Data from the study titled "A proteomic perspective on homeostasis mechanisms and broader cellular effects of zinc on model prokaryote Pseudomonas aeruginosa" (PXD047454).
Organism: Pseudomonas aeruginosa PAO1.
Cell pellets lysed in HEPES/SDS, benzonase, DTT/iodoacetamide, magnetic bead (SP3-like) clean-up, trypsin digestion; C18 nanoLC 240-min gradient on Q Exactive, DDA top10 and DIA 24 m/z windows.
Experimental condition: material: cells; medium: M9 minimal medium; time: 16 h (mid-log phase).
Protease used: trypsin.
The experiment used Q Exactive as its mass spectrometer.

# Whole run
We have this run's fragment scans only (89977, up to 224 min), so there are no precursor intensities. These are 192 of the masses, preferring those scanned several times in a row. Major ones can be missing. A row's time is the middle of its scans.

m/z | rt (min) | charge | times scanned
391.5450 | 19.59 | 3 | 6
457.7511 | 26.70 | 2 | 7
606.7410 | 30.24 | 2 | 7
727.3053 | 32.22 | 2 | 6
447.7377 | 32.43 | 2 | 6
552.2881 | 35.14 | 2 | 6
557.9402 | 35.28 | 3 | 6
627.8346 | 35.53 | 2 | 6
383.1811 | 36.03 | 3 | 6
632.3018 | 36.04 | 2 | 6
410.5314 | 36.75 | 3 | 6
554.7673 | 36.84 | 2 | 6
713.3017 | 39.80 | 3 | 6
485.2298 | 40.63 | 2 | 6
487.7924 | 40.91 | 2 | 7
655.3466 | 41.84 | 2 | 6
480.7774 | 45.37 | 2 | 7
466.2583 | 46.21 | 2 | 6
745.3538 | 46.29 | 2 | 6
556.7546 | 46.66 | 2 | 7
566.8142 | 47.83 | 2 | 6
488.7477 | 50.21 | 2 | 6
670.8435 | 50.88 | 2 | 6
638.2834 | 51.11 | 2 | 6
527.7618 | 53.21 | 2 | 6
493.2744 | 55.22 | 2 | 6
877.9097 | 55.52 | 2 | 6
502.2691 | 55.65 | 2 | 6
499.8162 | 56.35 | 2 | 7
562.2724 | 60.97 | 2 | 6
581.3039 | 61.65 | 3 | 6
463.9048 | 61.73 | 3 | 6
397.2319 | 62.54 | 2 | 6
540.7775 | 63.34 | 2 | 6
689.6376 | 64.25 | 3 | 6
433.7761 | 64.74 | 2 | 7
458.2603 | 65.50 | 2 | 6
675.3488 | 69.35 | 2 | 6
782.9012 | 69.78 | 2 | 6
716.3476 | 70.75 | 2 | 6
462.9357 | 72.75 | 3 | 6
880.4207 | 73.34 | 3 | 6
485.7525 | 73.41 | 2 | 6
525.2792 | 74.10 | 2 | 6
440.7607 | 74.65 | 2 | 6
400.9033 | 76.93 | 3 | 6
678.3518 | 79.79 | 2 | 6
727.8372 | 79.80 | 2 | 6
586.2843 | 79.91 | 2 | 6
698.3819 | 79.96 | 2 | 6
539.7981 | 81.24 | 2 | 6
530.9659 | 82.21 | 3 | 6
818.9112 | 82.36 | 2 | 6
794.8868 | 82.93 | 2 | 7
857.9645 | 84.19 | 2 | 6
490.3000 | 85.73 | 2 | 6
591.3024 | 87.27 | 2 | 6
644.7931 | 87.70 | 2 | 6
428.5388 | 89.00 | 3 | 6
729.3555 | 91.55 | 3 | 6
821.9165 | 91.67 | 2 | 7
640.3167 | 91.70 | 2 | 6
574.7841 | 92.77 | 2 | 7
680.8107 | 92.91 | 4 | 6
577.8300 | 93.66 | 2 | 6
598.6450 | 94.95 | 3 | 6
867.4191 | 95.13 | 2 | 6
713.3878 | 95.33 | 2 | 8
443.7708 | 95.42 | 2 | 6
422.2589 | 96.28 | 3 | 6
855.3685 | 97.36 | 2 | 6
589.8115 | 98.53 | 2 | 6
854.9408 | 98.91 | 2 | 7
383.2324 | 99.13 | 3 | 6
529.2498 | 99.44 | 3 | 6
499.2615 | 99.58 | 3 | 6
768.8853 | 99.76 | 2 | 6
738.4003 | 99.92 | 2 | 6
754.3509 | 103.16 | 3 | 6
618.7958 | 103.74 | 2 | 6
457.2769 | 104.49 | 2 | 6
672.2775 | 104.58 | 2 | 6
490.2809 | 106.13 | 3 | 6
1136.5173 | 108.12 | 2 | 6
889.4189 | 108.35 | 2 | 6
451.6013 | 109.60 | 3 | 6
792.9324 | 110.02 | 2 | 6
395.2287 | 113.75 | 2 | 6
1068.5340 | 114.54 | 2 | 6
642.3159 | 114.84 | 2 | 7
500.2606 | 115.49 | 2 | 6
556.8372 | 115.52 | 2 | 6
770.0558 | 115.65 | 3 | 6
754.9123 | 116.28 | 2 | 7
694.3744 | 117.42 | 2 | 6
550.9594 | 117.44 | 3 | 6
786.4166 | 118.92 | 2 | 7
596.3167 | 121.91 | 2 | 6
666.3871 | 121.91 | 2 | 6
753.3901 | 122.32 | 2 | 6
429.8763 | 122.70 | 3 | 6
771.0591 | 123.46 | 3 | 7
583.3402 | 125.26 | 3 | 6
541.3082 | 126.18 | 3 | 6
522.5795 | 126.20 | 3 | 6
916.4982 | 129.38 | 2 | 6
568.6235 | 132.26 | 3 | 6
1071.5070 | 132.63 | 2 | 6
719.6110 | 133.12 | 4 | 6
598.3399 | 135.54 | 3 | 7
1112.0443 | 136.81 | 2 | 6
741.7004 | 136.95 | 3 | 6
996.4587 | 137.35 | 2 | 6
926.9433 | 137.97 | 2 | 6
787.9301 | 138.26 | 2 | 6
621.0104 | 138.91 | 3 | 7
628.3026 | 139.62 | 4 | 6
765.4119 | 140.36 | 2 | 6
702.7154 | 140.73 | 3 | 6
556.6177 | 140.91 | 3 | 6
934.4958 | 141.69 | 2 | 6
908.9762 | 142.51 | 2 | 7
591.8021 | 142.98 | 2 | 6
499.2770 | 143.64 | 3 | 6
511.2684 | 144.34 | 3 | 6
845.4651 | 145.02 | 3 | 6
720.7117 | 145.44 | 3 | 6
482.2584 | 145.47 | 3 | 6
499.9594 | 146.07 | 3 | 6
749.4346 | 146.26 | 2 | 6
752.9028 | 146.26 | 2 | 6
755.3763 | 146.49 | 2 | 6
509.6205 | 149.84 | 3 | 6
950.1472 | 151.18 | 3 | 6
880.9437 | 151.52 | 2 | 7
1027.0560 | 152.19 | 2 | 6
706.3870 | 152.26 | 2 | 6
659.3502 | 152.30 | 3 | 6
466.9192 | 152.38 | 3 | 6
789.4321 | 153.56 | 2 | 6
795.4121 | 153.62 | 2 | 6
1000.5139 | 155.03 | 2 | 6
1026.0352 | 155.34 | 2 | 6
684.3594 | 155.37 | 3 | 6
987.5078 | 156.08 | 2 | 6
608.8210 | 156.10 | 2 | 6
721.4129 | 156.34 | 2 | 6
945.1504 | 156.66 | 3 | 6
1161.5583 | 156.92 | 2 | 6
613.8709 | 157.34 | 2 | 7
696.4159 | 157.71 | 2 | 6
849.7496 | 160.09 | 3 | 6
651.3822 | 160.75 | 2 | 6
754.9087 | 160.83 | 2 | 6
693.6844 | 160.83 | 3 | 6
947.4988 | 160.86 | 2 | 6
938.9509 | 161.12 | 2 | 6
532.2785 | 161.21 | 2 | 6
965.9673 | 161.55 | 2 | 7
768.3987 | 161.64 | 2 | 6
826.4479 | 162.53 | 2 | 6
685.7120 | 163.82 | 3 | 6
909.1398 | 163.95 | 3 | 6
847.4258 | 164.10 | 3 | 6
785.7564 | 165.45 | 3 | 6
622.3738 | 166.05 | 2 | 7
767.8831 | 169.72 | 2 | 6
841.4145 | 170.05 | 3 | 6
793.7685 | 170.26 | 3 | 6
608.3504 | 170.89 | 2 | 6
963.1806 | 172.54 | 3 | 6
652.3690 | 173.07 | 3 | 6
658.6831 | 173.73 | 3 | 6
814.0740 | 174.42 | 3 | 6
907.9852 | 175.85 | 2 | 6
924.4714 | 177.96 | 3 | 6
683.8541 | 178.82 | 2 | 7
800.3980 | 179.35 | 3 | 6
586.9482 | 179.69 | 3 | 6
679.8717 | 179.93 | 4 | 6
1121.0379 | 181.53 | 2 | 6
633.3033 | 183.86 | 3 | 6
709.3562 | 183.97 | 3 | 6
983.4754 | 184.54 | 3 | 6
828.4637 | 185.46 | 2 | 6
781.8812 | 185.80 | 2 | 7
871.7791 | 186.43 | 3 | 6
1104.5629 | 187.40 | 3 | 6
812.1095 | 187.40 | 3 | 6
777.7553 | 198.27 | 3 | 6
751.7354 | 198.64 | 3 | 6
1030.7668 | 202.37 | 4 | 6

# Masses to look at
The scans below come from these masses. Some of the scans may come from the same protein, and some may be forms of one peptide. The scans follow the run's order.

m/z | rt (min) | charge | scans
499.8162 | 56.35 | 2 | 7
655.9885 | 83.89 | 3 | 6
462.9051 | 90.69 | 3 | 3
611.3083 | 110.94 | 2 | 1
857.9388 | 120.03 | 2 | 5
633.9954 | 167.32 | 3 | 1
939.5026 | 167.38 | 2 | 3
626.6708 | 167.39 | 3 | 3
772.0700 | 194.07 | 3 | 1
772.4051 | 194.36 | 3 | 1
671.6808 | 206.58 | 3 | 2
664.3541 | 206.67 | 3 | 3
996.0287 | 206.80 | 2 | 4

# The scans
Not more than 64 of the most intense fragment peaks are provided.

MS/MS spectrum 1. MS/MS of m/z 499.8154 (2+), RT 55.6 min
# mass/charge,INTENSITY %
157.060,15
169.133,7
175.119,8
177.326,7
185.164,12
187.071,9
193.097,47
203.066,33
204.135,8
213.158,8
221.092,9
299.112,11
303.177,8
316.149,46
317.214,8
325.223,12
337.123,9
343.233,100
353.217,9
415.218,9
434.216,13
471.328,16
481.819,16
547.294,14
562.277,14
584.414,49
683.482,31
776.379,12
Annotation:
m/z 343.233: y3
m/z 584.414: y5
m/z 316.149: b3
m/z 203.066: b2
m/z 683.482: y6
m/z 471.328: y4
m/z 325.223: y3-H2O
m/z 185.164: internal LV-CO
m/z 415.218: b4
m/z 213.158: internal LV
Proposed peptide: SDLVIKPVK
Confidence: confident
From: Lon protease (lon, Q9I2T9)

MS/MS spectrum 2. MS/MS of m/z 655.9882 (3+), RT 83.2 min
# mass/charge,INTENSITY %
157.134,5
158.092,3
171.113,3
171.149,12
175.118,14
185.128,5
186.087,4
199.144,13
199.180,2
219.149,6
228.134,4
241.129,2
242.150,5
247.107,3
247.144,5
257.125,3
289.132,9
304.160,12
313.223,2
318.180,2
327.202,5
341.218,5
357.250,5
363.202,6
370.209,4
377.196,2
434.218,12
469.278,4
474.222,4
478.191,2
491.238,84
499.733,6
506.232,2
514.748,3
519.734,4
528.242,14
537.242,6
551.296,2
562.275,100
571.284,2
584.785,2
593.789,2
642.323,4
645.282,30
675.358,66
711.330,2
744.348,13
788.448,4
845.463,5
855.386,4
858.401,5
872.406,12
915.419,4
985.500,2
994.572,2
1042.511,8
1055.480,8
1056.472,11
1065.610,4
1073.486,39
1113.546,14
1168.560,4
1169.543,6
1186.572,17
Annotation: -
Proposed peptide: no peptide assigned
A peptide near this m/z would explain some peaks: VVAGLQVPEDER, 2+, precursor 656.35. Ions: y1 175.118, b2 199.144, y2 304.160, b4 327.202, y5 645.282, y6 744.348, y7 872.406, y8 985.500, y9 1042.511

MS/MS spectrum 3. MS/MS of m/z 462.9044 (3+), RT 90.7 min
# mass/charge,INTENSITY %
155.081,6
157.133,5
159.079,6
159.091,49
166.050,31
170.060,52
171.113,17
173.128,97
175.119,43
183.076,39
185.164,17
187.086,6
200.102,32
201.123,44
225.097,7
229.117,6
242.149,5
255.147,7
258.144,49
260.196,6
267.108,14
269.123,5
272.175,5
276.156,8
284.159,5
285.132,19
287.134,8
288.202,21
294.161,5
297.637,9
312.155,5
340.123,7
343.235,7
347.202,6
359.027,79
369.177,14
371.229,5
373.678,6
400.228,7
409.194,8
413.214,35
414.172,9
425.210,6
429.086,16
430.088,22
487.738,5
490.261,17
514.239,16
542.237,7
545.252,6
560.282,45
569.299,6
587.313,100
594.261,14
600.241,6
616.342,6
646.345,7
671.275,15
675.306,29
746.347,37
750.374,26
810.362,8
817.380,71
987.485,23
Annotation:
m/z 817.380: y7
m/z 258.144: y2-H2O
m/z 560.282: y4
m/z 183.076: b2-NH3
m/z 746.347: y6
m/z 413.214: y3
m/z 200.102: b2
m/z 675.306: y5
m/z 987.485: y9
m/z 414.172: internal FHE
m/z 287.134: b3
m/z 409.194: y7 2+
m/z 276.156: y2
m/z 373.678: y6 2+
m/z 269.123: b3-H2O
m/z 242.149: internal GIA
m/z 371.229: internal SLGI
Proposed peptide: AQSLGIAADFHEK
Confidence: confident
From: Lon protease (lon, Q9I2T9)

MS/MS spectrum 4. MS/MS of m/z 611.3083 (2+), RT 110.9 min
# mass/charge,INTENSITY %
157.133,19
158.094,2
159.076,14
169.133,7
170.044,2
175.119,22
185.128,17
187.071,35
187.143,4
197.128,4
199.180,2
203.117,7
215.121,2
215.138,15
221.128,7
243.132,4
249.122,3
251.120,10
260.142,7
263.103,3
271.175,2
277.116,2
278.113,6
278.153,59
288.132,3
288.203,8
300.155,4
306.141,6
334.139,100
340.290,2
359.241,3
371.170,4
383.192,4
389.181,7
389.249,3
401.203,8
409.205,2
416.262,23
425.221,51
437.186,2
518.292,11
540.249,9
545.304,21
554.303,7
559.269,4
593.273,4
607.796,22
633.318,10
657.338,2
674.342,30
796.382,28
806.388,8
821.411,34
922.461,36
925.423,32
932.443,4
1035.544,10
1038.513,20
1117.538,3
Annotation:
m/z 922.461: y8
m/z 187.071: b2
m/z 821.411: y7
m/z 674.342: y6
m/z 416.262: y4
m/z 175.119: y1
m/z 545.304: y5
m/z 159.076: a2
m/z 1035.544: y9
m/z 288.203: y2
m/z 401.203: b4
m/z 300.155: b3
m/z 383.192: b4-H2O
m/z 359.241: y3
m/z 271.175: y2-NH3
m/z 158.094: y1-NH3
Proposed peptide: GELTFEEGALR
Confidence: confident
From: Lon protease (lon, Q9I2T9)

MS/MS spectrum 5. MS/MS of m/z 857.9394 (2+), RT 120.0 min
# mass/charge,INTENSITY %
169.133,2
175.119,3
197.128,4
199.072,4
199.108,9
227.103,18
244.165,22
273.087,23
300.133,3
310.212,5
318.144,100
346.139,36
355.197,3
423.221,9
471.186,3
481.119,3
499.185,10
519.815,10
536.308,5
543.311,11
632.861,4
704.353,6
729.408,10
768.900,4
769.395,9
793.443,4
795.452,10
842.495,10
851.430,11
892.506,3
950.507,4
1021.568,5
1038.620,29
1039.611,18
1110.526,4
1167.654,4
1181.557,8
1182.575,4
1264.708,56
Annotation: -
Proposed peptide: no peptide assigned

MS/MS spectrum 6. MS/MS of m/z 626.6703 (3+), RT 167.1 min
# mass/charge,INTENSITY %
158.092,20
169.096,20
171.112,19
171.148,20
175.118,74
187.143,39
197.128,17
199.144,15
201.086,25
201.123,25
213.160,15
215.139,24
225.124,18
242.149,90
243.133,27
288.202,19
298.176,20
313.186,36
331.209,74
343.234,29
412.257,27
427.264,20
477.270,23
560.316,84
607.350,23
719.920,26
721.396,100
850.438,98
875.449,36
Annotation:
m/z 721.396: y6
m/z 850.438: y7
m/z 242.149: b2
m/z 331.209: y3
m/z 175.118: y1
m/z 187.143: internal TL-CO
m/z 313.186: b3
m/z 412.257: b4
m/z 243.133: internal LE
m/z 215.139: internal TL
m/z 607.350: y5
m/z 171.148: internal VV-CO
m/z 427.264: y4-NH3
m/z 158.092: y1-NH3
m/z 171.112: internal AV
m/z 225.124: b2-NH3
m/z 197.128: internal TL-H2O
m/z 199.144: internal VV
Proposed peptide: IQAVVSSETLENYLGVR
Confidence: confident
From: Lon protease (lon, Q9I2T9)

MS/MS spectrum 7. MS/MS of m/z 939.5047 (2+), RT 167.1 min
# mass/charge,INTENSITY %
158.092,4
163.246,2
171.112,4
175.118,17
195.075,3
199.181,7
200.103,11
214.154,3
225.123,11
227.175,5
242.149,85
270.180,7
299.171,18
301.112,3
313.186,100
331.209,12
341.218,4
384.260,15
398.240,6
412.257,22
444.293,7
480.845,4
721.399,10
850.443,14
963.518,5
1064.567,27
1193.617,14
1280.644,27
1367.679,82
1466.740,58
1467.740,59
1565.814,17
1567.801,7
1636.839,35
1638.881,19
Same neutral mass as scan 6, at another charge and at about the same time. Recurring here: that scan's b2, b3, b4, y1, y3, y6 and y7.
Annotation:
m/z 313.186: b3
m/z 242.149: b2
m/z 1367.679: y12
m/z 1467.740: y13 M+1
m/z 1466.740: y13
m/z 1636.839: y15
m/z 1280.644: y11
m/z 1064.567: y9
m/z 412.257: b4
m/z 299.171: internal QAV
m/z 1565.814: y14
m/z 175.118: y1
m/z 384.260: a4
m/z 1193.617: y10
m/z 850.443: y7
m/z 331.209: y3
m/z 200.103: internal QA
m/z 225.123: b2-NH3
m/z 721.399: y6
m/z 444.293: y4
m/z 270.180: internal AVV
m/z 398.240: internal QAVV
m/z 963.518: y8
m/z 171.112: internal AV
m/z 158.092: y1-NH3
m/z 214.154: a2
Proposed peptide: IQAVVSSETLENYLGVR
Confidence: confident
From: Lon protease (lon, Q9I2T9)

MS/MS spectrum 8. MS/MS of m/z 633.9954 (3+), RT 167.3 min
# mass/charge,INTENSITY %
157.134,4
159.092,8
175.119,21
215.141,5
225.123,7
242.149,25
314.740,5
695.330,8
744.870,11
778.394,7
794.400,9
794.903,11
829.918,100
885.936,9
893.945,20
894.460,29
Annotation:
m/z 829.918: y15 2+
m/z 242.149: b2
m/z 175.119: y1
m/z 893.945: y16 2+
m/z 744.870: y13 2+
m/z 794.903: y14 2+ M+1
m/z 794.400: y14 2+
m/z 695.330: y12 2+
m/z 225.123: b2-NH3
Proposed peptide: IQAVVSSETLENYLGVR, carrying a sodium ion in place of a proton (+21.982 Da) at an undetermined site
Confidence: tentative
From: Lon protease (lon, Q9I2T9), if the peptide is right

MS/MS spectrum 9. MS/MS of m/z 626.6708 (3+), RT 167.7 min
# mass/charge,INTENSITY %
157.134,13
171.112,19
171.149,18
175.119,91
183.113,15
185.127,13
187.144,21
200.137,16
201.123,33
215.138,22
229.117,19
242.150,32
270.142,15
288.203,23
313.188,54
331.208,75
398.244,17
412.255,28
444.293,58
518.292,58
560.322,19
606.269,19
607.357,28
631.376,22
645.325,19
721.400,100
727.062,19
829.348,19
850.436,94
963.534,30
Same precursor as scan 6. Shared peaks include that scan's b2, b3, b4, y1, y3, y5, y6 and y7.
Annotation:
m/z 721.400: y6
m/z 850.436: y7
m/z 175.119: y1
m/z 331.208: y3
m/z 444.293: y4
m/z 313.188: b3
m/z 242.150: b2
m/z 963.534: y8
m/z 607.357: y5
m/z 412.255: b4
m/z 215.138: internal TL
m/z 187.144: internal TL-CO
m/z 171.112: internal AV
Proposed peptide: IQAVVSSETLENYLGVR
Confidence: confident
From: Lon protease (lon, Q9I2T9)

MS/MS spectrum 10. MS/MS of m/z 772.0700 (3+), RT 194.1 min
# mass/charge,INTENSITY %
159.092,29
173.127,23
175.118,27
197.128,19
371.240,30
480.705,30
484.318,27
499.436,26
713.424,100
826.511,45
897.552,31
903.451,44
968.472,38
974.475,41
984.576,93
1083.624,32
Annotation:
m/z 713.424: y6
m/z 984.576: y9
m/z 826.511: y7
m/z 897.552: y8
m/z 371.240: y3
m/z 175.118: y1
m/z 484.318: y4
m/z 197.128: internal PV
Proposed peptide: DGPSAGIGMC[Carbamidomethyl]TALVSAITQIPVR
Confidence: fairly confident
From: Lon protease (lon, Q9I2T9)

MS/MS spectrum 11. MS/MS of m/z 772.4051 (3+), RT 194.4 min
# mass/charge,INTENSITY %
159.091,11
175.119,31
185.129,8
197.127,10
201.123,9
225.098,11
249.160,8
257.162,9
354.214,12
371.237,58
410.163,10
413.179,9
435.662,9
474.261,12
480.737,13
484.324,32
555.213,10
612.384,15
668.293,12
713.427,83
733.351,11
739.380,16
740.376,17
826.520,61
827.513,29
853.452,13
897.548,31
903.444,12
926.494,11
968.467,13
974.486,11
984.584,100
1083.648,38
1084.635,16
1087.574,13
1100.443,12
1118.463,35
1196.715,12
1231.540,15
Annotation:
m/z 984.584: y9
m/z 713.427: y6
m/z 826.520: y7
m/z 371.237: y3
m/z 1083.648: y10
m/z 1118.463: b12
m/z 484.324: y4
m/z 175.119: y1
m/z 897.548: y8
m/z 1231.540: b13
m/z 612.384: y5
m/z 1196.715: y11
m/z 1100.443: b12-H2O
m/z 354.214: y3-NH3
m/z 410.163: b5-H2O
m/z 197.127: internal PV
m/z 257.162: y2-NH3
m/z 185.129: internal AL
Proposed peptide: DGPSAGIGMC[Carbamidomethyl]TALVSAITQIPVR picked at isotope +1
Confidence: fairly confident
From: Lon protease (lon, Q9I2T9)

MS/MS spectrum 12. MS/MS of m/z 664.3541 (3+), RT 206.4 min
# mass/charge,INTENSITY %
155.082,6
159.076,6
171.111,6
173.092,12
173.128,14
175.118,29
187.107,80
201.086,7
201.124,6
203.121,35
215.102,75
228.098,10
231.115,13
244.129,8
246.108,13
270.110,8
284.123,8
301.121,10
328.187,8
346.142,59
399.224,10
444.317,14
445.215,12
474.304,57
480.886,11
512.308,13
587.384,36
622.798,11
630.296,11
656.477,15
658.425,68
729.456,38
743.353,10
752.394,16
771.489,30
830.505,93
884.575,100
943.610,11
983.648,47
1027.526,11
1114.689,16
Annotation:
m/z 830.505: y8
m/z 658.425: y6
m/z 474.304: y4
m/z 729.456: y7
m/z 587.384: y5
m/z 175.118: y1
m/z 246.108: b3
m/z 228.098: b3-H2O
m/z 244.129: internal TAA
m/z 159.076: b2
Proposed peptide: TGSLGDVMAESITAALTVVR
Confidence: fairly confident
From: Lon protease (lon, Q9I2T9)
Probable second peptide in the scan: DVMVLDVLALIK, 2+, precursor 664.90. Ions: b2 215.102, b3 346.142, y4 444.317, y8 884.575, y9 983.648, y10 1114.689

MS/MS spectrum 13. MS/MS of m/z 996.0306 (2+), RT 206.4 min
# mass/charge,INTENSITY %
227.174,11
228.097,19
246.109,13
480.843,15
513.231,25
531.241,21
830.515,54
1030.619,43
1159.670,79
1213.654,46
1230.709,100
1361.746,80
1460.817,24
Annotation:
m/z 1230.709: y12
m/z 1361.746: y13
m/z 1159.670: y11
m/z 830.515: y8
m/z 1030.619: y10
m/z 513.231: b6-H2O
m/z 1460.817: y14
m/z 531.241: b6
m/z 228.097: b3-H2O
m/z 246.109: b3
Proposed peptide: TGSLGDVMAESITAALTVVR
Confidence: fairly confident
From: Lon protease (lon, Q9I2T9)

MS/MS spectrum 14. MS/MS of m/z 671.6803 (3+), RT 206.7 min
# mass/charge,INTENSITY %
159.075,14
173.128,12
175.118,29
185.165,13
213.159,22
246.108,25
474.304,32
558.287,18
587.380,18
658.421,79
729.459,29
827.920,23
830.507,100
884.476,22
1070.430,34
Compared with scan 12, this peptide measures about 21.98 Da heavier. Recurring here: scan 12's b2, b3, y1, y4, y5, y6, y7 and y8.
Annotation:
m/z 830.507: y8
m/z 658.421: y6
m/z 1070.430: b11
m/z 474.304: y4
m/z 729.459: y7
m/z 175.118: y1
m/z 246.108: b3
m/z 827.920: y16 2+
m/z 884.476: y17 2+
m/z 587.380: y5
m/z 159.075: b2
Proposed peptide: TGSLGDVMAESITAALTVVR plus a sodium ion in place of a proton (+21.982 Da), site not determined
Confidence: fairly confident
From: Lon protease (lon, Q9I2T9)

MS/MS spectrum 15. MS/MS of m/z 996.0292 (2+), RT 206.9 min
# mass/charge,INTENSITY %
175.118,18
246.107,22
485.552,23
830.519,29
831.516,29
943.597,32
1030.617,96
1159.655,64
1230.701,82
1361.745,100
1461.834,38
The same precursor as scan 13. The peaks in common include that scan's b3, y8, y10, y11, y12 and y13.
Annotation:
m/z 1361.745: y13
m/z 1030.617: y10
m/z 1230.701: y12
m/z 1159.655: y11
m/z 943.597: y9
m/z 831.516: y8 M+1
m/z 830.519: y8
m/z 246.107: b3
m/z 175.118: y1
Proposed peptide: TGSLGDVMAESITAALTVVR
Confidence: fairly confident
From: Lon protease (lon, Q9I2T9)

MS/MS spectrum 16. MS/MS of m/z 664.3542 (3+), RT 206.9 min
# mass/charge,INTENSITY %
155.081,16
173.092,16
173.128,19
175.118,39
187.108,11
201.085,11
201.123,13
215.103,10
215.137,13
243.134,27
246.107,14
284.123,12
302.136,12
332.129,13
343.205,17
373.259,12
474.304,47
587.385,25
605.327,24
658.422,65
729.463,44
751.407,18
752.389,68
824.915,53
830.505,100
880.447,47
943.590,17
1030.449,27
Same precursor as scan 12. Shared peaks include scan 12's b3, y1, y4, y5, y6, y7 and y8.
Annotation:
m/z 830.505: y8
m/z 658.422: y6
m/z 474.304: y4
m/z 729.463: y7
m/z 175.118: y1
m/z 1030.449: b11-H2O
m/z 587.385: y5
m/z 173.128: internal SL-CO
m/z 943.590: y9
m/z 173.092: internal TA
m/z 155.081: internal TA-H2O
m/z 246.107: b3
m/z 201.123: internal SL
m/z 332.129: internal MAE
m/z 215.137: internal IT
m/z 373.259: y3
m/z 201.085: internal AE
m/z 187.108: internal DV-CO
m/z 215.103: internal DV
Proposed peptide: TGSLGDVMAESITAALTVVR
Confidence: fairly confident
From: Lon protease (lon, Q9I2T9)

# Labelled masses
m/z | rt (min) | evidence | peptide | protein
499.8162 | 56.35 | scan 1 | SDLVIKPVK | lon
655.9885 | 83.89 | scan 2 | not assigned | -
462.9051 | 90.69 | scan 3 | AQSLGIAADFHEK | lon
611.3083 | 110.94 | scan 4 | GELTFEEGALR | lon
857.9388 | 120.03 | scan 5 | not assigned | -
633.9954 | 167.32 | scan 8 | IQAVVSSETLENYLGVR with a sodium ion in place of a proton (+21.982 Da) (unlocalised) (only a guess) | lon, if the peptide is right
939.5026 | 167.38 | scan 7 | IQAVVSSETLENYLGVR | lon
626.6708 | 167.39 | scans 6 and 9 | IQAVVSSETLENYLGVR | lon
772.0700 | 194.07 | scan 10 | DGPSAGIGMC[Carbamidomethyl]TALVSAITQIPVR | lon
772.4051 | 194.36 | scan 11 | DGPSAGIGMC[Carbamidomethyl]TALVSAITQIPVR picked at isotope +1 | lon
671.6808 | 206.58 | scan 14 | TGSLGDVMAESITAALTVVR and a sodium ion in place of a proton (+21.982 Da), position not fixed by the fragments | lon
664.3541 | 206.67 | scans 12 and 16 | TGSLGDVMAESITAALTVVR | lon
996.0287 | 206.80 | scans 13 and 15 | TGSLGDVMAESITAALTVVR | lon

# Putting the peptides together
- Scans 1, 3, 4, 6, 7, 9, 10, 11, 12, 13, 14, 15 and 16: 6 peptides of Lon protease (lon, Q9I2T9). These scans cover residues 515-525, 561-577, 622-641, 644-656, 671-693 and 748-756 of its 798 residues. Scan 8 may belong here too.